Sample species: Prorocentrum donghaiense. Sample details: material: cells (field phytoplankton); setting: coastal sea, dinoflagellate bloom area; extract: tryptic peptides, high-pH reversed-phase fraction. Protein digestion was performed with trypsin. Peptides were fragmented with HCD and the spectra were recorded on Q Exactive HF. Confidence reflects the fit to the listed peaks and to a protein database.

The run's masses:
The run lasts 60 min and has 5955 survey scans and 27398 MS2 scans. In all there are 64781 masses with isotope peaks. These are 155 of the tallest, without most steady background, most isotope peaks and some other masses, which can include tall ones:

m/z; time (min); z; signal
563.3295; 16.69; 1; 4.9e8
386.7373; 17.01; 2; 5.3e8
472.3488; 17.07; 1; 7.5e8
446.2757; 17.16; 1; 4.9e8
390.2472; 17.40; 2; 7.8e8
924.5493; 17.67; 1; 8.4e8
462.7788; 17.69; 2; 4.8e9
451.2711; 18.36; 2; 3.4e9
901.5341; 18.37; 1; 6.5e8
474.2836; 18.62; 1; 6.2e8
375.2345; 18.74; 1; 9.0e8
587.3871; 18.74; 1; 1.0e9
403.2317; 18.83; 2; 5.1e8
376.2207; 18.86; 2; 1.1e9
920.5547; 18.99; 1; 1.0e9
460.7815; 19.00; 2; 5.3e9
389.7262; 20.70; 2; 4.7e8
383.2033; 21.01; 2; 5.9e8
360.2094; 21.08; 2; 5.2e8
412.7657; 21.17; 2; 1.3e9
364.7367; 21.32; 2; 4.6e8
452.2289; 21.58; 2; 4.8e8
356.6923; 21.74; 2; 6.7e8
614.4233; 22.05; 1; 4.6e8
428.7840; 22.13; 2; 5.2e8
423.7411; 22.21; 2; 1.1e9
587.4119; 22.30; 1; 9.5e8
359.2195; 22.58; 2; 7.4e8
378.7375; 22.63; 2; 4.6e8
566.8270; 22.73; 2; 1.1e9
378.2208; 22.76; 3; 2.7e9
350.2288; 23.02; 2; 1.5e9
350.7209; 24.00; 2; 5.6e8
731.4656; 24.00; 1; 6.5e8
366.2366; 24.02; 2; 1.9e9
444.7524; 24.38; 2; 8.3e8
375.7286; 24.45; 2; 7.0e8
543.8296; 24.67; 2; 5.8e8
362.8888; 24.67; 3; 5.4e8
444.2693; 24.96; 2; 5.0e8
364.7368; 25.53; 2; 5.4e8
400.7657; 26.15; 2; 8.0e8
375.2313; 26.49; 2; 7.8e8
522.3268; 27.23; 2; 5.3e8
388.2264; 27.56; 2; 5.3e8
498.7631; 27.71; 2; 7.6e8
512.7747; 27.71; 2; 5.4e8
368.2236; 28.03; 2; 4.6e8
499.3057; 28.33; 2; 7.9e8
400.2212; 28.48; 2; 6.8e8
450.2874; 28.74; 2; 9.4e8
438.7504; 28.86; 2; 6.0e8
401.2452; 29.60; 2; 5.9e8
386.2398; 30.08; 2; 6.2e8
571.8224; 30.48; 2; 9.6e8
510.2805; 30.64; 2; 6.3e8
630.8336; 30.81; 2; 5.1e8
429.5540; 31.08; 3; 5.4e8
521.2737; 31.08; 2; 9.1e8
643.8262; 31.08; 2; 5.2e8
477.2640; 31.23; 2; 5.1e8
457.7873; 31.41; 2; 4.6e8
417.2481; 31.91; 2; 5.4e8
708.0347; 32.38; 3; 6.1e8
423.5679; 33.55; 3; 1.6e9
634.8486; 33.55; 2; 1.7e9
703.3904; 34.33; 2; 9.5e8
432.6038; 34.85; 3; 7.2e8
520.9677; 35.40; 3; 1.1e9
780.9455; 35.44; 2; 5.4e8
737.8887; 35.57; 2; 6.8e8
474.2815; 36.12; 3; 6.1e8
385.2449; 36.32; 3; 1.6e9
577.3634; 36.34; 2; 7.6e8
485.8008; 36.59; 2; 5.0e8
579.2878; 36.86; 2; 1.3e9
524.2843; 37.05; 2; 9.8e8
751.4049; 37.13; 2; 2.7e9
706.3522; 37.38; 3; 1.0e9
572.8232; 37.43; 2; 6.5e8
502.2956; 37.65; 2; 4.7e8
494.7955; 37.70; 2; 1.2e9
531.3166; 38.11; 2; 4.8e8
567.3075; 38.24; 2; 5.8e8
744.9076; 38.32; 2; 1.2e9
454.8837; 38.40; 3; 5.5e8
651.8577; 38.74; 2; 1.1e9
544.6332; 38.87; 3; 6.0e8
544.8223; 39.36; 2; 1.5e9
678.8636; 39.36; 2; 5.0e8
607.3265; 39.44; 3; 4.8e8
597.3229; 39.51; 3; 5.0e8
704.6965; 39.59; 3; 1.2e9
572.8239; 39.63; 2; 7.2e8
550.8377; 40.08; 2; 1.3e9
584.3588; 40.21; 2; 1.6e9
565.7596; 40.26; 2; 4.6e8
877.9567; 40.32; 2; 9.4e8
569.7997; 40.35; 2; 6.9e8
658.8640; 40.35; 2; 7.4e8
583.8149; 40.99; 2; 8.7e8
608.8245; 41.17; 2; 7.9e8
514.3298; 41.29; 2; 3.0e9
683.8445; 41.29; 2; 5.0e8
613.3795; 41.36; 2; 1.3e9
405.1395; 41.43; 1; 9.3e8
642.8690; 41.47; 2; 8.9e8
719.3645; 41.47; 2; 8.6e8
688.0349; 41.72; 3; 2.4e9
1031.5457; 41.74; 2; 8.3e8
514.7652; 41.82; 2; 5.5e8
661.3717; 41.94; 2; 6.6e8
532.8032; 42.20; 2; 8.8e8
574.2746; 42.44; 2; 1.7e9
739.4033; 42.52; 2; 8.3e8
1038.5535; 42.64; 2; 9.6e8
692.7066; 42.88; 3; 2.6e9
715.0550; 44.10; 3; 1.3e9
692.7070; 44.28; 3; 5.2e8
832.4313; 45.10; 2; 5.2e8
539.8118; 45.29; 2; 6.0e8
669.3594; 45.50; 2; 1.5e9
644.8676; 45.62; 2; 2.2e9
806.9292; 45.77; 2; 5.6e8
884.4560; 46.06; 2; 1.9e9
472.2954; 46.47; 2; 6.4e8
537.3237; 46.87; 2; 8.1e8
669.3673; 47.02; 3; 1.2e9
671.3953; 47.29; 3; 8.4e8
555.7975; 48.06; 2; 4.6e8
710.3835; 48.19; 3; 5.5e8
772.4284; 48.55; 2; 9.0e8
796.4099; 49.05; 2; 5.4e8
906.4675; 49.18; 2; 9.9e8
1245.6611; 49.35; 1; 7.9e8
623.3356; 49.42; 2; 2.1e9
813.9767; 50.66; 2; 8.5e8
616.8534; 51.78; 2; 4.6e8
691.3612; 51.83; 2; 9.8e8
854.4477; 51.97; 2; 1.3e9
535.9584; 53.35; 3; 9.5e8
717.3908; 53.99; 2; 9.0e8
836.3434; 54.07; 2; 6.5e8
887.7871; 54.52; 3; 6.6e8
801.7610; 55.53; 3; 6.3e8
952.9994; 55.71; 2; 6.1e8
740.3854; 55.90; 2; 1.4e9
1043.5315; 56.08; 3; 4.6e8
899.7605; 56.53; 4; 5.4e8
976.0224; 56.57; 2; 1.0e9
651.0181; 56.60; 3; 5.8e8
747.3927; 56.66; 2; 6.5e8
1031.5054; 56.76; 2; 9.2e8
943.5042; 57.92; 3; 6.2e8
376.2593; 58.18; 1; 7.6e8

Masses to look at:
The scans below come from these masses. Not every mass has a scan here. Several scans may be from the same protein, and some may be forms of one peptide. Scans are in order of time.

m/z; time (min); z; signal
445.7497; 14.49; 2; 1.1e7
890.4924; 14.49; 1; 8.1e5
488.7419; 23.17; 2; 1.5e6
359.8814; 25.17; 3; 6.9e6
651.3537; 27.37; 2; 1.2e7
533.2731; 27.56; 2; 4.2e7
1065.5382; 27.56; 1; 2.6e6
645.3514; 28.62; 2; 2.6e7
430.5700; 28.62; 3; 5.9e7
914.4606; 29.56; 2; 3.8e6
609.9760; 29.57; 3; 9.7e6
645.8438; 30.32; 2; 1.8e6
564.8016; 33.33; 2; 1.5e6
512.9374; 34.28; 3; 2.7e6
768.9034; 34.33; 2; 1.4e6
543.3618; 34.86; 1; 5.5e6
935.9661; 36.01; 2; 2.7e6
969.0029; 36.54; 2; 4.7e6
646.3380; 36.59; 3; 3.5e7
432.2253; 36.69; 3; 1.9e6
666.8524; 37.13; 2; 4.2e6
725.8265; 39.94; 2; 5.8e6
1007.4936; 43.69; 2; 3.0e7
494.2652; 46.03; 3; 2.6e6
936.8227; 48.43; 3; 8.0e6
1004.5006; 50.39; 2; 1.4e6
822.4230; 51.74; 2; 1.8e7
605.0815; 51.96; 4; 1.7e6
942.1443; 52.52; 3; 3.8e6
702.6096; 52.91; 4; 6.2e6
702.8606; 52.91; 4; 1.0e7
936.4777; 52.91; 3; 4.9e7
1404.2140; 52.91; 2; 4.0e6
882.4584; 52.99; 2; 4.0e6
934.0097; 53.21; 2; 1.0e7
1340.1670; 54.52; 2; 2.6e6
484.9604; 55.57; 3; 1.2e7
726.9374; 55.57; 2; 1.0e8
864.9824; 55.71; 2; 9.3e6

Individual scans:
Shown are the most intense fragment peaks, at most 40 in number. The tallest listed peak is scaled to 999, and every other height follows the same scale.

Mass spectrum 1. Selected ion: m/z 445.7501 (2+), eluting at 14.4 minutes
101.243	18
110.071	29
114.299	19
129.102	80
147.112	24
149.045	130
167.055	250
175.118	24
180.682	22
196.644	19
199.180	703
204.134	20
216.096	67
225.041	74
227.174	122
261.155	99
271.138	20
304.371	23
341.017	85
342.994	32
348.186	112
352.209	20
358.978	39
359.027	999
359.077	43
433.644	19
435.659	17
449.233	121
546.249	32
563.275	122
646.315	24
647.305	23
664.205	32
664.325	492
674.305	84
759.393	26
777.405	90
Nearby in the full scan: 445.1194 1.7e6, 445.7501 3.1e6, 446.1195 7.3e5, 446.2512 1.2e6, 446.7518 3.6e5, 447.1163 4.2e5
Candidate: LLTNTSGGK
Posterior probability: 0.99
Next best: none
What each peak is: 147.112 y1, 204.134 y2, 261.155 y3, 348.186 y4, 449.233 y5, 563.275 y6, 664.325 y7, 777.405 y8, 227.174 b2, 129.102 y1-H2O, 546.249 y6-NH3, 646.315 y7-H2O, 647.305 y7-NH3, 759.393 y8-H2O, 199.180 a2, 216.096 TN internal

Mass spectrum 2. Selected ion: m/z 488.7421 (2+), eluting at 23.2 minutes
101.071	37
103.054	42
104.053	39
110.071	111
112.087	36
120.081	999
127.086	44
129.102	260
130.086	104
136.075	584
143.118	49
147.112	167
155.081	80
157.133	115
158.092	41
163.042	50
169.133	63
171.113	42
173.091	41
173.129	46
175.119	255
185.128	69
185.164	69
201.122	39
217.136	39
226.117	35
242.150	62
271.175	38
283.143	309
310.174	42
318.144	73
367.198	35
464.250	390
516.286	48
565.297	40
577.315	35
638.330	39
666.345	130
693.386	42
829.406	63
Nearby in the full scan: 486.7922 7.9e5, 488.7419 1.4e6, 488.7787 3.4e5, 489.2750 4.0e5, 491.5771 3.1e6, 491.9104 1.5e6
Candidate: FYTTPGYK
Posterior probability: 0.99
Next best: none
What each peak is: 147.112 y1, 310.174 y2, 367.198 y3, 464.250 y4, 565.297 y5, 666.345 y6, 829.406 y7, 129.102 y1-H2O, 130.086 y1-NH3, 283.143 a2, 127.086 PG-CO internal, 155.081 PG internal, 318.144 PGY internal, 120.081 imm F, 136.075 imm Y

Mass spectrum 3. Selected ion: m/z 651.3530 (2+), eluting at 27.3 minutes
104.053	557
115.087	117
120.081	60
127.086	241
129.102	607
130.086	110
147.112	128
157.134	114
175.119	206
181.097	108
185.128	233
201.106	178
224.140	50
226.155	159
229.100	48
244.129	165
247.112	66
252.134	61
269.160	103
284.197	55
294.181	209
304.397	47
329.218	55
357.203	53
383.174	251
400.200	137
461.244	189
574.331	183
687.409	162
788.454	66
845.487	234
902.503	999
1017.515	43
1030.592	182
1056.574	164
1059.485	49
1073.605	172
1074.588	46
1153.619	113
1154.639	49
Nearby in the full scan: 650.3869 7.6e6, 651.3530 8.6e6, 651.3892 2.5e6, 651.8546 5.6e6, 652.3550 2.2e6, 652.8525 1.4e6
Candidate: MPK[Carbamyl]GGTLINTAR
Posterior probability: 0.90
Next best: none
What each peak is: 175.119 y1, 461.244 y4, 574.331 y5, 687.409 y6, 788.454 y7, 845.487 y8, 902.503 y9, 1073.605 y10, 229.100 b2, 400.200 b3, 1056.574 y10-NH3, 1153.619 y11-NH3, 383.174 b3-NH3, 201.106 a2, 269.160 PK[Carbamyl] internal, 104.053 imm M

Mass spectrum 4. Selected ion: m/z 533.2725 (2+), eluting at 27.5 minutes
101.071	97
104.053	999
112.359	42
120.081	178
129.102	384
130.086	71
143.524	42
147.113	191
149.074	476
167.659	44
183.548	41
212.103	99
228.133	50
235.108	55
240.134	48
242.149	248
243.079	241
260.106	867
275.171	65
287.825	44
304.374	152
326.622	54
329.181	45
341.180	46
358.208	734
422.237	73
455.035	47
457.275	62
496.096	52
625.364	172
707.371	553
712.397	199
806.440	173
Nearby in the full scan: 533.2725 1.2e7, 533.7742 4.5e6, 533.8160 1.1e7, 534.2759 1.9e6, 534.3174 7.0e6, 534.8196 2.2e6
Candidate: MQVPTSFQK
Posterior probability: 0.99
Next best: none
What each peak is: 147.113 y1, 275.171 y2, 422.237 y3, 707.371 y6, 806.440 y7, 260.106 b2, 129.102 y1-H2O, 130.086 y1-NH3, 243.079 b2-NH3, 228.133 QV internal, 235.108 SF internal, 101.071 imm Q, 104.053 imm M, 120.081 imm F

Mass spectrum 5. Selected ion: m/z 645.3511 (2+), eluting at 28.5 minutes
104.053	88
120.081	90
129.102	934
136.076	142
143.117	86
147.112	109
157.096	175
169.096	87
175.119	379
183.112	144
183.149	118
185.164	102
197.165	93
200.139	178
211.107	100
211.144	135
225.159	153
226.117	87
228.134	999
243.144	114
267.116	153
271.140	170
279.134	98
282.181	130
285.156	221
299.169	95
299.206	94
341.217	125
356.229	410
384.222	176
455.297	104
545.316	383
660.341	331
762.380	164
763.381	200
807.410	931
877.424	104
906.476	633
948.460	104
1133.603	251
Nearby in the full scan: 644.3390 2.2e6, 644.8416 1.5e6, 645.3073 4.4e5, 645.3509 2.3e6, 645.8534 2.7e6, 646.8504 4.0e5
Candidate: GVGGLVFDANGKR
Posterior probability: 0.99
Next best: none
What each peak is: 175.119 y1, 545.316 y5, 660.341 y6, 807.410 y7, 906.476 y8, 1133.603 y11, 157.096 b2, 271.140 b4, 384.222 b5, 129.102 a2, 243.144 a4, 356.229 a5, 228.134 GGL internal, 120.081 imm F

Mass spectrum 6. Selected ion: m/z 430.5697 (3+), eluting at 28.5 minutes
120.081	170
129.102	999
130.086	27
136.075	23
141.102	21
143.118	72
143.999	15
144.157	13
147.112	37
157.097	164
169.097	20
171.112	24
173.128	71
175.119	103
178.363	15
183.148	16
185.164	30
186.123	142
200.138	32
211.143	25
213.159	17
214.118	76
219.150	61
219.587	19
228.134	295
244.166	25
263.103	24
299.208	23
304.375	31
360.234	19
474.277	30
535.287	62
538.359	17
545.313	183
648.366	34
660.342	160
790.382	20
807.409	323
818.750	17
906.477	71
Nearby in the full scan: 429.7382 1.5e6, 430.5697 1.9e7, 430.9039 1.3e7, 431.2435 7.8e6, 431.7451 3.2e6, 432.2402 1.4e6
Same neutral mass as scan 5, in a different charge state and at about the same time. Recurring here: that scan's b2, y1, y5, y6, y7 and y8.
Candidate: GVGGLVFDANGKR
Posterior probability: 0.99
Next best: none
What each peak is: 175.119 y1, 360.234 y3, 474.277 y4, 545.313 y5, 660.342 y6, 807.409 y7, 906.477 y8, 157.097 b2, 214.118 b3, 790.382 y7-NH3, 129.102 a2, 186.123 a3, 143.118 GL-CO internal, 171.112 GL internal, 185.164 LV-CO internal, 213.159 LV internal, 228.134 GGL internal, 263.103 FD internal, 120.081 imm F

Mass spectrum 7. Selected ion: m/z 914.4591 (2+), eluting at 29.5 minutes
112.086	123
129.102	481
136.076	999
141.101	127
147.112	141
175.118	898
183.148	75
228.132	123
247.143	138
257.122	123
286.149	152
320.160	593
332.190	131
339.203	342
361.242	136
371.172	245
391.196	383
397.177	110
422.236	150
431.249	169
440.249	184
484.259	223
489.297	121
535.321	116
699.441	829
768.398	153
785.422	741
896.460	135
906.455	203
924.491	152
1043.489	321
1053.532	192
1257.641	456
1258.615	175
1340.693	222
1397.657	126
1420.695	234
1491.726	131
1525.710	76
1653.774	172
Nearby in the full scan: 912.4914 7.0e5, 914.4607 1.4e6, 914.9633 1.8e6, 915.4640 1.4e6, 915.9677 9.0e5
Candidate: GVYAYGFERPSAVQQR
Posterior probability: 0.90
Next best: none
What each peak is: 175.118 y1, 785.422 y7, 320.160 b3, 391.196 b4, 1043.489 b9, 1397.657 b13, 1525.710 b14, 1653.774 b15, 286.149 y2-NH3, 768.398 y7-NH3, 924.491 y8-NH3, 1053.532 y9-NH3, 1257.641 y11-NH3, 1420.695 y12-NH3, 1491.726 y13-NH3, 129.102 a2, 228.132 VQ internal, 257.122 QQ internal, 112.086 imm R-NH3, 136.076 imm Y

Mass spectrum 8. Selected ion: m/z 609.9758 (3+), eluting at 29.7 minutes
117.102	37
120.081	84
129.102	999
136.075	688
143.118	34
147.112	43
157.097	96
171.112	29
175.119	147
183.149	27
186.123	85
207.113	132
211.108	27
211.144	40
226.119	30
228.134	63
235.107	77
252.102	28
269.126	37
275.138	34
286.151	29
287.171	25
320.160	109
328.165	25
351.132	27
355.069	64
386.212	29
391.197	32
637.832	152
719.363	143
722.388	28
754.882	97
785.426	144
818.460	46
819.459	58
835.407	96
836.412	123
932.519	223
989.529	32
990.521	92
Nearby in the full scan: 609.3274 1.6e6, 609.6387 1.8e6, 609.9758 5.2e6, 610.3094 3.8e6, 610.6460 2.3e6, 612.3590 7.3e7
Same neutral mass as scan 7, at another charge and at about the same time. Recurring here: that scan's b3, b4, y1 and y7.
Candidate: GVYAYGFERPSAVQQR
Posterior probability: 0.90
Next best: none
What each peak is: 175.119 y1, 785.426 y7, 637.832 y11^2+, 719.363 y12^2+, 754.882 y13^2+, 836.412 y14^2+, 157.097 b2, 320.160 b3, 391.197 b4, 286.151 y2-NH3, 129.102 a2, 143.118 AV-CO internal, 171.112 AV internal, 207.113 YA-CO internal, 228.134 VQ internal, 235.107 YA internal, 120.081 imm F, 136.075 imm Y

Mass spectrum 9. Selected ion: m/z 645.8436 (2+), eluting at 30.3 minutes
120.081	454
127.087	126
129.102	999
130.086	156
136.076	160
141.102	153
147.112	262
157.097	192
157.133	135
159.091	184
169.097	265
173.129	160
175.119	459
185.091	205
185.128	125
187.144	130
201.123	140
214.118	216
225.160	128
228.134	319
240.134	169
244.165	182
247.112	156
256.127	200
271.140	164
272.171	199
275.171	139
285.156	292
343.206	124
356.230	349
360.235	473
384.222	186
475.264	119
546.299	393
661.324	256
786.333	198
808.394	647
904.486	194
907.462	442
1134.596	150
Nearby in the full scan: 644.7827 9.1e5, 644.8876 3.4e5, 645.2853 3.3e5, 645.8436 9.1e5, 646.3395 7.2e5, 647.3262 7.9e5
Against scan 5, the neutral mass is about 0.99 Da heavier. Recurring here: that scan's b2, b4, b5 and y1. Shifted by that mass: that scan's y5 to 546.299, y6 to 661.324, y7 to 808.394, y8 to 907.462, y11 to 1134.596.
Candidate: GVGGLVFDAN[Deamidated]GKR
Posterior probability: 0.99
Next best: none
What each peak is: 175.119 y1, 360.235 y3, 475.264 y4, 546.299 y5, 661.324 y6, 808.394 y7, 907.462 y8, 1134.596 y11, 157.097 b2, 214.118 b3, 271.140 b4, 384.222 b5, 343.206 y3-NH3, 129.102 a2, 356.230 a5, 228.134 GGL internal, 120.081 imm F

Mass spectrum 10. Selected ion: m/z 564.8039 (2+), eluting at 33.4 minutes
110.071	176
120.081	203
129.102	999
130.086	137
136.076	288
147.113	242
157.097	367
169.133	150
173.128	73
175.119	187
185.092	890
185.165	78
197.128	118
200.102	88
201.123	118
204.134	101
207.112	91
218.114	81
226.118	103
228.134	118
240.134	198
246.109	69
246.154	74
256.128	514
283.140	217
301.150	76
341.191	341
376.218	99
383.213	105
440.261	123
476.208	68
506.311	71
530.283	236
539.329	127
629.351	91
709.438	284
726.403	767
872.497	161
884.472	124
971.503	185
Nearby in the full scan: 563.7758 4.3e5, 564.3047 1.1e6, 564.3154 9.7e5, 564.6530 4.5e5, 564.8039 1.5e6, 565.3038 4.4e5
Candidate: [Gln->pyro-Glu]-QKVDWLTQK
Posterior probability: 0.90
Next best: none
What each peak is: 147.113 y1, 376.218 y3, 240.134 b2, 129.102 y1-H2O, 130.086 y1-NH3

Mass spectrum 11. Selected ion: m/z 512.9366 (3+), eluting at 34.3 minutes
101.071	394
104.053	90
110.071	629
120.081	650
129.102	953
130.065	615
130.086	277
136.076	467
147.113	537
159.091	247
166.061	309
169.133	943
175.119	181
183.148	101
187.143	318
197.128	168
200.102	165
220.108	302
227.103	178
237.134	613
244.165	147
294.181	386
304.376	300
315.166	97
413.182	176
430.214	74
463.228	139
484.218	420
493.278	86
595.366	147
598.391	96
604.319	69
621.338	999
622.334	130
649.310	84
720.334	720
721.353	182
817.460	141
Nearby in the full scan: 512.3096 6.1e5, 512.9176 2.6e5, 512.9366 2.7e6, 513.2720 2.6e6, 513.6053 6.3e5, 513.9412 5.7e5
Candidate: VHPEWAPVGAAQFK
Posterior probability: 0.99
Next best: none
What each peak is: 147.113 y1, 294.181 y2, 493.278 y4, 621.338 y6, 817.460 y8, 237.134 b2, 463.228 b4, 649.310 b5, 129.102 y1-H2O, 130.086 y1-NH3, 604.319 y6-NH3, 169.133 PV-CO internal, 197.128 PV internal, 200.102 AQ internal, 227.103 PE internal, 413.182 PEW internal, 484.218 PEWA internal, 101.071 imm Q, 110.071 imm H, 120.081 imm F, 159.091 imm W

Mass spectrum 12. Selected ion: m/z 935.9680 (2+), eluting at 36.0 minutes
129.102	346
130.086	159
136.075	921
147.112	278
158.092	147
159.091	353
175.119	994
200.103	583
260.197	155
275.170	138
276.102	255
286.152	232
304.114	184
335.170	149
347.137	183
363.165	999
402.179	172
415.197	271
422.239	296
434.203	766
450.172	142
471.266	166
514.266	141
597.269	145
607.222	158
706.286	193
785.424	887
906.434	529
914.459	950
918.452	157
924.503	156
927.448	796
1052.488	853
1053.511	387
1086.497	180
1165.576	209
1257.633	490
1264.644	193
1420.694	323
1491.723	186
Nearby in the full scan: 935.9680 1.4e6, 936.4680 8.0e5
Candidate: [Carbamyl]-GVYAYGFERPSAVQQR
Posterior probability: 0.40
Next best: other (0.60)
What each peak is: 175.119 y1, 785.424 y7, 471.266 y8^2+, 200.103 b2, 363.165 b3, 434.203 b4, 597.269 b5, 1086.497 b9, 158.092 y1-NH3, 286.152 y2-NH3, 924.503 y8-NH3, 1257.633 y11-NH3, 1420.694 y12-NH3, 1491.723 y13-NH3, 335.170 a3, 927.448 prec-NH3^2+, 136.075 imm Y

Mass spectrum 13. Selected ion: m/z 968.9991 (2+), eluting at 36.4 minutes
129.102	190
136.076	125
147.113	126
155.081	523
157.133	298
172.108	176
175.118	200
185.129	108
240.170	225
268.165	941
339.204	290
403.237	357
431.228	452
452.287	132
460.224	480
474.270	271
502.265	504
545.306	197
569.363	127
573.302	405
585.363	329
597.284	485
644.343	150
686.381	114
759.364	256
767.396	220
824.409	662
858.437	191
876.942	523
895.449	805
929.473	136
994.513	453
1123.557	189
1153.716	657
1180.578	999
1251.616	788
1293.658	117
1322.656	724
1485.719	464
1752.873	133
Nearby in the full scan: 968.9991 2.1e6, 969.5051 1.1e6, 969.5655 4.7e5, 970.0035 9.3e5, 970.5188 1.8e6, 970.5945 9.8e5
Candidate: AIPGLYAAGEVAGGIHGNNR
Posterior probability: 0.99
Next best: none
What each peak is: 175.118 y1, 460.224 y4, 597.284 y5, 767.396 y7, 824.409 y8, 895.449 y9, 994.513 y10, 1123.557 y11, 1180.578 y12, 1251.616 y13, 1322.656 y14, 1485.719 y15, 1752.873 y18, 876.942 y18^2+, 185.129 b2, 339.204 b4, 452.287 b5, 686.381 b7, 157.133 a2, 155.081 PG internal, 268.165 IPG internal, 431.228 PGLY internal, 502.265 PGLYA internal, 573.302 PGLYAA internal, 136.076 imm Y

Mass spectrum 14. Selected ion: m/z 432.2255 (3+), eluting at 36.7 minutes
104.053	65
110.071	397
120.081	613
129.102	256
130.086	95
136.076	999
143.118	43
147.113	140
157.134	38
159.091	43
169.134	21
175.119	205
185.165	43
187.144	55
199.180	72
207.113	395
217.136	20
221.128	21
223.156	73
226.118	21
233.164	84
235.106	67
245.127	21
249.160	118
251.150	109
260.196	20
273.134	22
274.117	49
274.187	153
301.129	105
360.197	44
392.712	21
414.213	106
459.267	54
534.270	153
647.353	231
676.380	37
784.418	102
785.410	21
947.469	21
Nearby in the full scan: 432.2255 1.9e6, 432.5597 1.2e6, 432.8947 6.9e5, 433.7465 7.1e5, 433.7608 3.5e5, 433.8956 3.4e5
Candidate: AYLYHLMEVR
Posterior probability: 0.99
Next best: none
What each peak is: 175.119 y1, 274.187 y2, 534.270 y4, 647.353 y5, 784.418 y6, 392.712 y6^2+, 947.469 y7, 235.106 b2, 207.113 a2, 223.156 HL-CO internal, 251.150 HL internal, 273.134 YH-CO internal, 301.129 YH internal, 414.213 LYH internal, 104.053 imm M, 110.071 imm H, 136.076 imm Y

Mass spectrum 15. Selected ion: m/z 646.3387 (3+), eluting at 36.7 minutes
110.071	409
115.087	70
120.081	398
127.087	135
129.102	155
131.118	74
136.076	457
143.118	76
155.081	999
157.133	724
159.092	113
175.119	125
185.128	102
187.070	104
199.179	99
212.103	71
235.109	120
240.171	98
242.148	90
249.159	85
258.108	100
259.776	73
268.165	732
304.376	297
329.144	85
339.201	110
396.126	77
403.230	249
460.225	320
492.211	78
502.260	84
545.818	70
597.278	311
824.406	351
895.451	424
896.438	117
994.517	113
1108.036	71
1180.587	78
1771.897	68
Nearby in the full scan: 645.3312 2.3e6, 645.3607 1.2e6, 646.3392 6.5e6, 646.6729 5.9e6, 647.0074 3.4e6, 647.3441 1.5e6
The same neutral mass as scan 13, at another charge and at about the same time. Recurring here: scan 13's b4, y1, y4, y5, y8, y9, y10 and y12.
Candidate: AIPGLYAAGEVAGGIHGNNR
Posterior probability: 0.90
Next best: none
What each peak is: 175.119 y1, 460.225 y4, 597.278 y5, 824.406 y8, 895.451 y9, 994.517 y10, 1180.587 y12, 185.128 b2, 339.201 b4, 157.133 a2, 127.087 PG-CO internal, 155.081 PG internal, 187.070 GE internal, 235.109 YA internal, 258.108 AGE internal, 268.165 IPG internal, 329.144 AAGE internal, 110.071 imm H, 136.076 imm Y

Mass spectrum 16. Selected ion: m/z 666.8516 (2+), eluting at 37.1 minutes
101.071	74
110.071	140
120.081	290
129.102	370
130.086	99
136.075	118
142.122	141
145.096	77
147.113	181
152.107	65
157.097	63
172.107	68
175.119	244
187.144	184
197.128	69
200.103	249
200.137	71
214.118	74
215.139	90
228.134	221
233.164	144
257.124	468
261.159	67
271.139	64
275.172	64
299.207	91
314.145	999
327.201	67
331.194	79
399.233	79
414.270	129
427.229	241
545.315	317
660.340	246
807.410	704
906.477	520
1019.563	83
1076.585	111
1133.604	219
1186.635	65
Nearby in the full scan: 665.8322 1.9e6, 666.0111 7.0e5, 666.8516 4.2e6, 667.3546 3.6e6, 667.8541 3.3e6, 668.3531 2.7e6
Compared with scan 5, the neutral mass is about 43.00 Da heavier. Shared peaks include that scan's y1, y5, y6, y7, y8 and y11. Shifted by that mass: that scan's b2 to 200.103, b4 to 314.145, b5 to 427.229.
Candidate: [Carbamyl]-GVGGLVFDANGKR
Posterior probability: 0.90
Next best: none
What each peak is: 175.119 y1, 545.315 y5, 660.340 y6, 807.410 y7, 906.477 y8, 1019.563 y9, 1076.585 y10, 1133.604 y11, 200.103 b2, 257.124 b3, 314.145 b4, 427.229 b5, 172.107 a2, 399.233 a5, 129.102 VG-CO internal, 157.097 VG internal, 214.118 VGG internal, 228.134 GGL internal, 327.201 VGGL internal, 120.081 imm F

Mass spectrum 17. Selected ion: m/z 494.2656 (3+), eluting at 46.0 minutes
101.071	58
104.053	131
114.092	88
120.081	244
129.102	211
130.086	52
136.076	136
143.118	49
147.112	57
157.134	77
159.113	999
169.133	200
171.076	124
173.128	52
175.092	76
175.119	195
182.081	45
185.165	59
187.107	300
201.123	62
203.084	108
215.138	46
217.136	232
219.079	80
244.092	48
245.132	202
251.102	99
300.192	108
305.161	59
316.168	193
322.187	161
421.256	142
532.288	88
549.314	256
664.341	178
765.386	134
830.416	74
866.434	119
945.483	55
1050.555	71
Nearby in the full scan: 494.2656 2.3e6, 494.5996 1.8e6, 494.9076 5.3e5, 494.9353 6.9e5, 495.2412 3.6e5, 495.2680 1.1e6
Candidate: SVIMALTTDQVFR
Posterior probability: 0.99
Next best: none
What each peak is: 175.119 y1, 322.187 y2, 421.256 y3, 549.314 y4, 664.341 y5, 765.386 y6, 866.434 y7, 1050.555 y9, 187.107 b2, 300.192 b3, 305.161 y2-NH3, 532.288 y4-NH3, 159.113 a2, 175.092 MA-CO internal, 203.084 MA internal, 215.138 LT internal, 217.136 IM-CO internal, 244.092 DQ internal, 245.132 IM internal, 316.168 IMA internal, 101.071 imm Q, 104.053 imm M, 120.081 imm F

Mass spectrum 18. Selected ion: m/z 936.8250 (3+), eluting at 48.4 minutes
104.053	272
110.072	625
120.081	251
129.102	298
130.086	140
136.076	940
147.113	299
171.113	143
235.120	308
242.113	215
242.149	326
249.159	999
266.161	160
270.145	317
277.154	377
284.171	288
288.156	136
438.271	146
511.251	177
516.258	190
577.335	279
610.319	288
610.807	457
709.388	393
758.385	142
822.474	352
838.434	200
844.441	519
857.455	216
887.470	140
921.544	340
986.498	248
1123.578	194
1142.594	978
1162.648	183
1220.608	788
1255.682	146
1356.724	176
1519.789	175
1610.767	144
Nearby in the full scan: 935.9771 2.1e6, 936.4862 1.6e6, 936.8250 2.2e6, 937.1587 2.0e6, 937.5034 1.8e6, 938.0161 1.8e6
Candidate: YLPPSTQVVLVSATMPHEVLEMTHK isolated at M+1
Posterior probability: 0.90
Next best: none
What each peak is: 147.113 y1, 284.171 y2, 516.258 y4, 758.385 y6, 857.455 y7, 986.498 y8, 1220.608 y10, 610.807 y10^2+, 1610.767 y14, 844.441 y23^3+, 277.154 b2, 129.102 y1-H2O, 130.086 y1-NH3, 266.161 y2-H2O, 249.159 a2, 235.120 PH internal, 511.251 PPSTQ internal, 610.319 PPSTQV internal, 104.053 imm M, 110.072 imm H, 136.076 imm Y

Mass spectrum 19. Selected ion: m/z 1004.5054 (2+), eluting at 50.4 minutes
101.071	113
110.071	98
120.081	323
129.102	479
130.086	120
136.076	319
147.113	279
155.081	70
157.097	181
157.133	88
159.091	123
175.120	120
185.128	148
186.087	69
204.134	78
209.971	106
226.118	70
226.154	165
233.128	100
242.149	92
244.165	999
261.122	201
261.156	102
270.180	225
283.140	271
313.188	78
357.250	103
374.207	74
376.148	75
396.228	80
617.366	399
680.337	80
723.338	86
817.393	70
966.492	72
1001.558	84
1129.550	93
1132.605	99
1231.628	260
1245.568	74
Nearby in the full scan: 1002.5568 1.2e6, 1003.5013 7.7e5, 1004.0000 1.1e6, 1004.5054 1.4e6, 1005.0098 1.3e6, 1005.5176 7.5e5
Candidate: LAAGFGM[Oxidation]VLYAYDPYIPK isolated at M+3
Posterior probability: 0.90
Next best: none
What each peak is: 147.113 y1, 244.165 y2, 357.250 y3, 617.366 y5, 966.492 y8, 1129.550 y9, 185.128 b2, 313.188 b4, 129.102 y1-H2O, 130.086 y1-NH3, 226.154 y2-H2O, 157.133 a2, 233.128 PY-CO internal, 261.122 PY internal, 374.207 PYI internal, 376.148 YDP internal, 120.081 imm F, 136.076 imm Y

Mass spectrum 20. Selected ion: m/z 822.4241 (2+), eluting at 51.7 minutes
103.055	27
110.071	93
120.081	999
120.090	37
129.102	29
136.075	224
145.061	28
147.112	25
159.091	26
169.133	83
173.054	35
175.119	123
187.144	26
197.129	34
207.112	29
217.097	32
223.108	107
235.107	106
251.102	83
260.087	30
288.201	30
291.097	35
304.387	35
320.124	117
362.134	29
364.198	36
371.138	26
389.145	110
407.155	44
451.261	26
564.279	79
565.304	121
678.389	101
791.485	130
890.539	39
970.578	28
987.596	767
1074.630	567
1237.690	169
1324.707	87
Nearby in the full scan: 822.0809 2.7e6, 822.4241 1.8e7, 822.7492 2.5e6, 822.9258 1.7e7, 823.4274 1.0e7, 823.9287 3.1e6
Candidate: GDFSYSPVLINYLR
Posterior probability: 0.99
Next best: none
What each peak is: 175.119 y1, 288.201 y2, 451.261 y3, 565.304 y4, 678.389 y5, 791.485 y6, 890.539 y7, 987.596 y8, 1074.630 y9, 1237.690 y10, 1324.707 y11, 173.054 b2, 320.124 b3, 407.155 b4, 970.578 y8-NH3, 389.145 b4-H2O, 145.061 a2, 169.133 PV-CO internal, 197.129 PV internal, 207.112 FS-CO internal, 217.097 FS-H2O internal, 223.108 SY-CO internal, 235.107 FS internal, 251.102 SY internal, 120.081 imm F, 136.075 imm Y

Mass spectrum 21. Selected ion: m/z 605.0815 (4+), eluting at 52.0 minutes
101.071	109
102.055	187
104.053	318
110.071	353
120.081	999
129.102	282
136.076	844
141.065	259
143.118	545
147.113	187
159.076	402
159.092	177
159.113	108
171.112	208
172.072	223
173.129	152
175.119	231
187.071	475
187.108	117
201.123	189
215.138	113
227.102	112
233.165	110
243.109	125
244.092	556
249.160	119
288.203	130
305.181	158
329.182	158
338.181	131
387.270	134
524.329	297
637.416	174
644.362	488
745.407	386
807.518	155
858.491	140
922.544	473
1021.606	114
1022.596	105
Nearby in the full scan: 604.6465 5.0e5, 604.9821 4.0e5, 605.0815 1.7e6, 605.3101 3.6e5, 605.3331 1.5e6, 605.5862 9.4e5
Candidate: GEGLGNAFLSHIQAVDGIIHVLR isolated at M+1
Posterior probability: 0.65
Next best: GEGLGN[Deamidated]AFLSHIQAVDGIIHVLR (0.20); other (0.15)
What each peak is, assuming the first: 175.119 y1, 288.203 y2, 387.270 y3, 524.329 y4, 637.416 y5, 807.518 y7, 922.544 y8, 1021.606 y9, 187.071 b2, 244.092 b3, 159.076 a2, 143.118 GL-CO internal, 171.112 GL internal, 172.072 GN internal, 173.129 LS-CO internal, 201.123 LS internal, 243.109 GNA internal, 338.181 LSH internal, 101.071 imm Q, 102.055 imm E, 110.071 imm H, 120.081 imm F

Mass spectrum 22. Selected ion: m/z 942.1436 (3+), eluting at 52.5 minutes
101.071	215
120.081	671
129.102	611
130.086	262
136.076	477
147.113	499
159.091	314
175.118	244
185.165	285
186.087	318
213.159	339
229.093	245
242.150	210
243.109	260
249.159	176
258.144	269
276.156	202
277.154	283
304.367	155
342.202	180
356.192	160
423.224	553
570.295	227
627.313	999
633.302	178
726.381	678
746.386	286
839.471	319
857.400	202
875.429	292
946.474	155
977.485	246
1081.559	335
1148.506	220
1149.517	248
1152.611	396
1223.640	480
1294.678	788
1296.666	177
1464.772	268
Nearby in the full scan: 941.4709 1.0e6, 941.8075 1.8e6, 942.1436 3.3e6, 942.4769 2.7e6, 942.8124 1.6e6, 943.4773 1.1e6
Candidate: KM[Oxidation]GAQTIEANNNAGIAAANQIVGFFEK isolated at M+1
Posterior probability: 0.95
Next best: none
What each peak is: 147.113 y1, 276.156 y2, 423.224 y3, 570.295 y4, 627.313 y5, 726.381 y6, 839.471 y7, 1081.559 y9, 1152.611 y10, 1223.640 y11, 1294.678 y12, 1464.772 y14, 633.302 b6, 746.386 b7, 875.429 b8, 946.474 b9, 129.102 y1-H2O, 130.086 y1-NH3, 258.144 y2-H2O, 185.165 IV-CO internal, 186.087 AN internal, 213.159 IV internal, 229.093 NN internal, 242.150 QI internal, 243.109 NQ internal, 356.192 NQI internal, 101.071 imm Q, 120.081 imm F

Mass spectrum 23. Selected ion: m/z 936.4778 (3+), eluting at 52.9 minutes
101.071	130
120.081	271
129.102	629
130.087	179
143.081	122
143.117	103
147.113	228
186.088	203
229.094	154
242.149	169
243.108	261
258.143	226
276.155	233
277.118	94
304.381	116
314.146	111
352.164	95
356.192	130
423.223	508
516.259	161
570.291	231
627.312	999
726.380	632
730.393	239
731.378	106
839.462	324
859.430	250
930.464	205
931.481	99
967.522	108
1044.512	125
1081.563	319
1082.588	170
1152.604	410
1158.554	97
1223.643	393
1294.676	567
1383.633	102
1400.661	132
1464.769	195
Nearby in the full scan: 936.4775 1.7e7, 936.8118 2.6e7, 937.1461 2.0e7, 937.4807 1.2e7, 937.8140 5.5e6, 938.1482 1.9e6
Candidate: KMGAQTIEANNNAGIAAANQIVGFFEK
Posterior probability: 0.99
Next best: none
What each peak is: 147.113 y1, 276.155 y2, 423.223 y3, 570.291 y4, 627.312 y5, 726.380 y6, 839.462 y7, 967.522 y8, 1081.563 y9, 1152.604 y10, 1223.643 y11, 1294.676 y12, 1464.769 y14, 516.259 b5, 730.393 b7, 859.430 b8, 930.464 b9, 1044.512 b10, 1158.554 b11, 1400.661 b14, 129.102 y1-H2O, 130.087 y1-NH3, 258.143 y2-H2O, 1383.633 b14-NH3, 143.081 AA internal, 186.088 AN internal, 229.094 NN internal, 242.149 QI internal, 243.108 NQ internal, 277.118 FE internal, 314.146 ANQ internal, 352.164 GFF internal, 356.192 NQI internal, 101.071 imm Q, 120.081 imm F

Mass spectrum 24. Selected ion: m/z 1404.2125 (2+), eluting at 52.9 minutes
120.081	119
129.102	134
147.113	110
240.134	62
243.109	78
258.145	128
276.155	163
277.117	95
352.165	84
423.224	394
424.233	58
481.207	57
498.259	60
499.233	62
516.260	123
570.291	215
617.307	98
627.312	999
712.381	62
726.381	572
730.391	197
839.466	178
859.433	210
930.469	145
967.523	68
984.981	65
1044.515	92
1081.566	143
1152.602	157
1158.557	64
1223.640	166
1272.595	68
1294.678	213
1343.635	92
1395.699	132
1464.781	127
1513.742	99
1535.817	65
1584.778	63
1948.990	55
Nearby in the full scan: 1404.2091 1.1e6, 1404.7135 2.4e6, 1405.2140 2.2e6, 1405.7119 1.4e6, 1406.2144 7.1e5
The same neutral mass as scan 23, in a different charge state and at about the same time. Shared peaks include scan 23's y6, y7, y8, y9, y10, y11, y12 and y14.
Candidate: KMGAQTIEANNNAGIAAANQIVGFFEK
Posterior probability: 0.99
Next best: none
What each peak is: 147.113 y1, 276.155 y2, 423.224 y3, 570.291 y4, 627.312 y5, 726.381 y6, 839.466 y7, 967.523 y8, 1081.566 y9, 1152.602 y10, 1223.640 y11, 1294.678 y12, 1464.781 y14, 1535.817 y15, 1948.990 y19, 516.260 b5, 617.307 b6, 730.391 b7, 859.433 b8, 930.469 b9, 1044.515 b10, 1158.557 b11, 1272.595 b12, 1343.635 b13, 1513.742 b15, 1584.778 b16, 984.981 b20^2+, 129.102 y1-H2O, 258.145 y2-H2O, 499.233 b5-NH3, 712.381 b7-H2O, 1395.699 prec-NH3^2+, 243.109 NQ internal, 277.117 FE internal, 352.165 GFF internal, 481.207 GFFE internal, 120.081 imm F

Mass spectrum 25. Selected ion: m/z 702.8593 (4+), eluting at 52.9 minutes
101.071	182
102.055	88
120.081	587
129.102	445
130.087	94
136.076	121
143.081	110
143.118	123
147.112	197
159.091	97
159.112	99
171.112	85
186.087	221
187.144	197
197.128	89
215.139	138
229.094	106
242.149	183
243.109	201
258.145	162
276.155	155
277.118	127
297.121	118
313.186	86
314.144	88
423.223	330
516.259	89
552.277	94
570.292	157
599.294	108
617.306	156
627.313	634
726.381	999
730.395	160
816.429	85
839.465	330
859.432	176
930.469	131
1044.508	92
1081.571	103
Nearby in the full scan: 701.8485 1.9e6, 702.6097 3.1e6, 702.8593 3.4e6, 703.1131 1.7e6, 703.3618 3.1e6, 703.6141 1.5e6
Candidate: KMGAQTIEANNNAGIAAANQIVGFFEK isolated at M+1
Posterior probability: 0.90
Next best: none
What each peak is: 147.112 y1, 276.155 y2, 423.223 y3, 570.292 y4, 627.313 y5, 726.381 y6, 839.465 y7, 1081.571 y9, 516.259 b5, 617.306 b6, 730.395 b7, 859.432 b8, 930.469 b9, 1044.508 b10, 129.102 y1-H2O, 130.087 y1-NH3, 258.145 y2-H2O, 552.277 y4-H2O, 816.429 y16-H2O^2+, 599.294 b6-H2O, 143.081 AA internal, 143.118 GI-CO internal, 171.112 GI internal, 186.087 AN internal, 187.144 TI-CO internal, 197.128 TI-H2O internal, 215.139 TI internal, 229.094 NN internal, 242.149 QI internal, 243.109 NQ internal, 277.118 FE internal, 313.186 AGIA internal, 314.144 ANQ internal, 101.071 imm Q, 102.055 imm E, 120.081 imm F

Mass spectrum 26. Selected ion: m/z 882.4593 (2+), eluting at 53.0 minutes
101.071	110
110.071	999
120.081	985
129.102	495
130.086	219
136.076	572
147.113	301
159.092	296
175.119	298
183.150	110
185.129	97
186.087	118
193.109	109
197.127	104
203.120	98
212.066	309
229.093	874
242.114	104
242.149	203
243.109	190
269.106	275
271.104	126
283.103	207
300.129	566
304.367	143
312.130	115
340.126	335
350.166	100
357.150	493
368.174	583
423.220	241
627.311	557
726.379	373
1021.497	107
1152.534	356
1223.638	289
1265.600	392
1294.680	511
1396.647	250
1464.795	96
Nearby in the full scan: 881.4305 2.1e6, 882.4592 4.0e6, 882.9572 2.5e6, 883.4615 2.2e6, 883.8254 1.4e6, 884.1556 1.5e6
Relative to scan 24, the neutral mass is about 1043.51 Da lighter. Shared peaks include that scan's y1, y3, y5, y6, y11, y12 and y14. Moved by the same mass: scan 24's b12 to 229.093 (b2 here), b13 to 300.129 (b3 here).
Candidate: NNAGIAAANQIVGFFEK
Posterior probability: 0.99
Next best: none
What each peak is: 147.113 y1, 423.220 y3, 627.311 y5, 726.379 y6, 1223.638 y11, 1294.680 y12, 1464.795 y14, 229.093 b2, 300.129 b3, 357.150 b4, 129.102 y1-H2O, 130.086 y1-NH3, 212.066 b2-NH3, 283.103 b3-NH3, 340.126 b4-NH3, 1021.497 b11-NH3, 185.129 IA internal, 186.087 NA internal, 242.149 QI internal, 243.109 NQ internal, 101.071 imm Q, 120.081 imm F

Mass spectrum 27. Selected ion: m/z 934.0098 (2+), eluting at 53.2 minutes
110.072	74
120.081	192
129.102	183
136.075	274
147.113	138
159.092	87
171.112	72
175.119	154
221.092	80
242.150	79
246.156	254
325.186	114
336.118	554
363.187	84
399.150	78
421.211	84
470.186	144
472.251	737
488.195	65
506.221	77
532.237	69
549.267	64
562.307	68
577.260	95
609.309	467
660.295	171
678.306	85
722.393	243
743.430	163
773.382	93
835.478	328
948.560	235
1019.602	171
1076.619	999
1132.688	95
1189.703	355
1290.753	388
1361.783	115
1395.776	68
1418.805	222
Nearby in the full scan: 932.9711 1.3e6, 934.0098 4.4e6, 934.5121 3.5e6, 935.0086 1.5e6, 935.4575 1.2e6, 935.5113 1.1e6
Candidate: YGDLGATVAAILLHPEAR
Posterior probability: 0.99
Next best: none
What each peak is: 175.119 y1, 246.156 y2, 472.251 y4, 609.309 y5, 722.393 y6, 835.478 y7, 948.560 y8, 1019.602 y9, 1189.703 y11, 1290.753 y12, 1361.783 y13, 1418.805 y14, 221.092 b2, 336.118 b3, 506.221 b5, 577.260 b6, 678.306 b7, 660.295 b7-H2O, 549.267 a6, 171.112 LG internal, 242.150 LGA internal, 110.072 imm H, 136.075 imm Y

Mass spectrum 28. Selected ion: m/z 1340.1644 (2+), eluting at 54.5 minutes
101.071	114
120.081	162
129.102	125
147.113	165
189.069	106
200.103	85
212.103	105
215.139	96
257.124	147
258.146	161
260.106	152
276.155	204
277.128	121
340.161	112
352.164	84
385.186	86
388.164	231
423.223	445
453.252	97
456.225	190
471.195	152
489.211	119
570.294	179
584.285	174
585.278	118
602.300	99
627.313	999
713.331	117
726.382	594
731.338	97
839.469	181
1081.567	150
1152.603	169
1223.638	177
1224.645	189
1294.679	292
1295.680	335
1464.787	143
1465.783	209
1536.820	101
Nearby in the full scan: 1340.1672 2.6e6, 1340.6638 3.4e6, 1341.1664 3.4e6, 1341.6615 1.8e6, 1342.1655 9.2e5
Relative to scan 24, this peptide measures about 128.10 Da lighter. Recurring here: that scan's y5, y6, y7, y9, y10, y11, y12 and y14. Moved by the same mass: scan 24's b5 to 388.164 (b4 here), b6 to 489.211 (b5 here), b7 to 602.300 (b6 here), b8 to 731.338 (b7 here).
Candidate: MGAQTIEANNNAGIAAANQIVGFFEK
Posterior probability: 0.99
Next best: none
What each peak is: 147.113 y1, 276.155 y2, 423.223 y3, 570.294 y4, 627.313 y5, 726.382 y6, 839.469 y7, 1081.567 y9, 1152.603 y10, 1223.638 y11, 1294.679 y12, 1464.787 y14, 189.069 b2, 260.106 b3, 388.164 b4, 489.211 b5, 602.300 b6, 731.338 b7, 129.102 y1-H2O, 258.146 y2-H2O, 584.285 b6-H2O, 713.331 b7-H2O, 200.103 AQ internal, 215.139 TI internal, 257.124 GAQ internal, 352.164 GFF internal, 101.071 imm Q, 120.081 imm F, 1224.645 y11 M+1, 1295.680 y12 M+1, 1465.783 y14 M+1

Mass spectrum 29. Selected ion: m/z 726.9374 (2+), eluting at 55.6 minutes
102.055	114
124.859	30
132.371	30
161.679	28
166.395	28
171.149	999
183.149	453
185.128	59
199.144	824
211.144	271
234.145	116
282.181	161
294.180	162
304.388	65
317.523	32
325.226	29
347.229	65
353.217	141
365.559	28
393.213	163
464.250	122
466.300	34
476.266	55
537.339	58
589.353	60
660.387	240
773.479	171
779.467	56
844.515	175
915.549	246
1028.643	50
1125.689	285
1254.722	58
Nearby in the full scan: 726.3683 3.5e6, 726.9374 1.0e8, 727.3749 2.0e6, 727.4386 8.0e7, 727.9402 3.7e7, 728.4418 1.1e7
Candidate: VVEPLAAIALELSK
Posterior probability: 0.99
Next best: none
What each peak is: 234.145 y2, 347.229 y3, 476.266 y4, 589.353 y5, 660.387 y6, 773.479 y7, 844.515 y8, 915.549 y9, 1028.643 y10, 1125.689 y11, 1254.722 y12, 199.144 b2, 171.149 a2, 183.149 PL-CO internal, 185.128 LA internal, 211.144 PL internal, 282.181 PLA internal, 353.217 PLAA internal, 466.300 PLAAI internal, 537.339 PLAAIA internal, 102.055 imm E

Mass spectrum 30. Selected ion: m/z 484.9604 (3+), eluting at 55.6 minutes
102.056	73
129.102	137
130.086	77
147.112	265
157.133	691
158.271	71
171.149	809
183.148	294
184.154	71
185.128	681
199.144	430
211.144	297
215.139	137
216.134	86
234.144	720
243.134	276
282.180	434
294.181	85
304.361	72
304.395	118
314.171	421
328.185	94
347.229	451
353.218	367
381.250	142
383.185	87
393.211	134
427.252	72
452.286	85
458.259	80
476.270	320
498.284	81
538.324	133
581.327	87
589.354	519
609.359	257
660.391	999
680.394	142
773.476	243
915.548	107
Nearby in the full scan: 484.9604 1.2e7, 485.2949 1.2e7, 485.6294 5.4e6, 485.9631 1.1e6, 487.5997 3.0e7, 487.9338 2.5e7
Same neutral mass as scan 29, in a different charge state and at about the same time. Shared peaks include that scan's b2, y2, y3, y4, y5, y6, y7 and y9.
Candidate: VVEPLAAIALELSK
Posterior probability: 0.99
Next best: none
What each peak is: 147.112 y1, 234.144 y2, 347.229 y3, 476.270 y4, 589.354 y5, 660.391 y6, 773.476 y7, 915.548 y9, 199.144 b2, 328.185 b3, 538.324 b5, 609.359 b6, 680.394 b7, 129.102 y1-H2O, 130.086 y1-NH3, 216.134 y2-H2O, 458.259 y4-H2O, 171.149 a2, 157.133 LA-CO internal, 183.148 PL-CO internal, 185.128 LA internal, 211.144 PL internal, 215.139 LE-CO internal, 243.134 LE internal, 282.180 PLA internal, 314.171 ALE internal, 353.218 PLAA internal, 427.252 IALE internal, 102.056 imm E, 184.154 PL-CO internal M+1

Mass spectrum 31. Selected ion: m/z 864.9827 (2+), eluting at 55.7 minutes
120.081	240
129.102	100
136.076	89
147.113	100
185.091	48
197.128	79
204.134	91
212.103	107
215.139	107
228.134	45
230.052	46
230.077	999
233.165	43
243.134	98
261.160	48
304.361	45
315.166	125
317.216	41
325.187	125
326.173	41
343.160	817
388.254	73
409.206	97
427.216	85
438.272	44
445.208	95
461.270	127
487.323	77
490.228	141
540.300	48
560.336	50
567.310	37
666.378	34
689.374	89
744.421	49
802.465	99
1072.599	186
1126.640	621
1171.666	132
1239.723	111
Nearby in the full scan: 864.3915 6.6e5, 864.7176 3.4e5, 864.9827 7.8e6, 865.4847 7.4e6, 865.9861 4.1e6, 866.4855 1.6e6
Candidate: DNLFLPNILEVSGLGK
Posterior probability: 0.99
Next best: none
What each peak is: 147.113 y1, 204.134 y2, 317.216 y3, 461.270 y5, 560.336 y6, 689.374 y7, 802.465 y8, 1126.640 y11, 1239.723 y12, 230.077 b2, 343.160 b3, 490.228 b4, 129.102 y1-H2O, 315.166 a3, 212.103 PN internal, 215.139 LE-CO internal, 228.134 NL internal, 233.165 LF-CO internal, 243.134 LE internal, 261.160 LF internal, 325.187 LPN internal, 438.272 LPNI internal, 567.310 PNILE internal, 666.378 PNILEV internal, 120.081 imm F

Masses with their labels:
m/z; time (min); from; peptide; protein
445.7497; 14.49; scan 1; LLTNTSGGK; FAD-dependent oxidoreductase 2 FAD-binding domain-containing protein (A0ABN9Y4N9)
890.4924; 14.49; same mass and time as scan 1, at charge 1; LLTNTSGGK; FAD-dependent oxidoreductase 2 FAD-binding domain-containing protein (A0ABN9Y4N9)
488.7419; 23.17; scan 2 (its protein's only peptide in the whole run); FYTTPGYK; ADP ribosyltransferase domain-containing protein (A0ABN9PB33) (rests on one peptide)
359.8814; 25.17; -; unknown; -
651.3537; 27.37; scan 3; MPK[Carbamyl]GGTLINTAR; Phosphoglycerate dehydrogenase (A0ABN9UAK7)
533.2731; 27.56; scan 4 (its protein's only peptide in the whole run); MQVPTSFQK; CN hydrolase domain-containing protein (A0ABN9QE38) (rests on one peptide)
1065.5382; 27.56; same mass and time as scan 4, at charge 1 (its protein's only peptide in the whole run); MQVPTSFQK; CN hydrolase domain-containing protein (A0ABN9QE38) (rests on one peptide)
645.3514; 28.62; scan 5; GVGGLVFDANGKR; FAD-dependent oxidoreductase 2 FAD-binding domain-containing protein (A0ABN9Y4N9)
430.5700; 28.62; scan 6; GVGGLVFDANGKR; FAD-dependent oxidoreductase 2 FAD-binding domain-containing protein (A0ABN9Y4N9)
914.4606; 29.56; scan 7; GVYAYGFERPSAVQQR; RNA helicase (A0ABN9U884)
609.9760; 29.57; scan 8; GVYAYGFERPSAVQQR; RNA helicase (A0ABN9U884)
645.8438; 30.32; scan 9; GVGGLVFDAN[Deamidated]GKR; FAD-dependent oxidoreductase 2 FAD-binding domain-containing protein (A0ABN9Y4N9)
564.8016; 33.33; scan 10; [Gln->pyro-Glu]-QKVDWLTQK; RNA helicase (A0ABN9U884)
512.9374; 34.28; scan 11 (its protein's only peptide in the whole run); VHPEWAPVGAAQFK; Peptidyl-prolyl cis-trans isomerase (A0ABN9TU90) (rests on one peptide)
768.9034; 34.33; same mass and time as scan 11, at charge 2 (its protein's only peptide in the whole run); VHPEWAPVGAAQFK; Peptidyl-prolyl cis-trans isomerase (A0ABN9TU90) (rests on one peptide)
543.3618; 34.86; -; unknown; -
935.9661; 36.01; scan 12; [Carbamyl]-GVYAYGFERPSAVQQR (only a guess); RNA helicase (A0ABN9U884), if the peptide is right
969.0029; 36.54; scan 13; AIPGLYAAGEVAGGIHGNNR; FAD-dependent oxidoreductase 2 FAD-binding domain-containing protein (A0ABN9Y4N9)
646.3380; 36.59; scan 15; AIPGLYAAGEVAGGIHGNNR; FAD-dependent oxidoreductase 2 FAD-binding domain-containing protein (A0ABN9Y4N9)
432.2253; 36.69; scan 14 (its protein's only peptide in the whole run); AYLYHLMEVR; tRNA-guanine(15) transglycosylase-like domain-containing protein (A0ABN9XTI3) (rests on one peptide)
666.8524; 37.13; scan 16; [Carbamyl]-GVGGLVFDANGKR; FAD-dependent oxidoreductase 2 FAD-binding domain-containing protein (A0ABN9Y4N9)
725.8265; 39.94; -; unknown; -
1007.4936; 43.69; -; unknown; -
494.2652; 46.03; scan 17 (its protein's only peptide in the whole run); SVIMALTTDQVFR; ER membrane protein complex subunit 1 (A0ABN9RN55) (rests on one peptide)
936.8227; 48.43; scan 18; YLPPSTQVVLVSATMPHEVLEMTHK isolated at M+1; RNA helicase (A0ABN9U884)
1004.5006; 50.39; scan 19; LAAGFGM[Oxidation]VLYAYDPYIPK isolated at M+3; Phosphoglycerate dehydrogenase (A0ABN9UAK7)
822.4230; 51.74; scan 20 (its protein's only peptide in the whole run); GDFSYSPVLINYLR; FAD-binding domain-containing protein (A0ABN9YGY2) (rests on one peptide)
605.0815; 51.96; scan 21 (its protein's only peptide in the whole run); GEGLGNAFLSHIQAVDGIIHVLR isolated at M+1 (uncertain); Obg-like ATPase 1 (A0ABN9UZ77) (rests on one peptide)
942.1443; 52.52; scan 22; KM[Oxidation]GAQTIEANNNAGIAAANQIVGFFEK isolated at M+1; Phosphoglycerate dehydrogenase (A0ABN9UAK7)
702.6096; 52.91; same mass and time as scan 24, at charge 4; KMGAQTIEANNNAGIAAANQIVGFFEK; Phosphoglycerate dehydrogenase (A0ABN9UAK7)
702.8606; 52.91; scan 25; KMGAQTIEANNNAGIAAANQIVGFFEK isolated at M+1; Phosphoglycerate dehydrogenase (A0ABN9UAK7)
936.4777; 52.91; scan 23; KMGAQTIEANNNAGIAAANQIVGFFEK; Phosphoglycerate dehydrogenase (A0ABN9UAK7)
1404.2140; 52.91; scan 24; KMGAQTIEANNNAGIAAANQIVGFFEK; Phosphoglycerate dehydrogenase (A0ABN9UAK7)
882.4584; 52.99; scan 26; NNAGIAAANQIVGFFEK; Phosphoglycerate dehydrogenase (A0ABN9UAK7)
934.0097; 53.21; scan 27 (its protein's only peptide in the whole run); YGDLGATVAAILLHPEAR; Apple domain-containing protein (A0ABN9VJA2) (rests on one peptide)
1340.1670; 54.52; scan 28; MGAQTIEANNNAGIAAANQIVGFFEK; Phosphoglycerate dehydrogenase (A0ABN9UAK7)
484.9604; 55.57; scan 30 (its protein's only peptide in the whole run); VVEPLAAIALELSK; Uncharacterized protein (A0ABN9TLZ2) (rests on one peptide)
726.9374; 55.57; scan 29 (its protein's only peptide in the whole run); VVEPLAAIALELSK; Uncharacterized protein (A0ABN9TLZ2) (rests on one peptide)
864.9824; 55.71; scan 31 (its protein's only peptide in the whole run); DNLFLPNILEVSGLGK; 3-beta hydroxysteroid dehydrogenase/isomerase domain-containing protein (A0ABN9TL35) (rests on one peptide)

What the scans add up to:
- Scans 1, 5, 6, 9, 13, 15 and 16: 3 peptides of FAD-dependent oxidoreductase 2 FAD-binding domain-containing protein (PCOR1329_LOCUS82335, A0ABN9Y4N9, Prorocentrum cordatum). These scans cover residues 342-350, 454-466 and 625-644 of its 688 residues.
- Scans 3, 19, 22, 23, 24, 25, 26 and 28: 5 peptides of Phosphoglycerate dehydrogenase (PCOR1329_LOCUS46319, A0ABN9UAK7, Prorocentrum cordatum). These scans cover residues 158-175, 220-231 and 282-308 of its 317 residues.
- Scans 7, 8, 10 and 18: 3 peptides of RNA helicase (PCOR1329_LOCUS45219, A0ABN9U884, Prorocentrum cordatum). These scans cover residues 37-52, 192-216 and 273-281 of its 319 residues. Scan 12 may belong here too.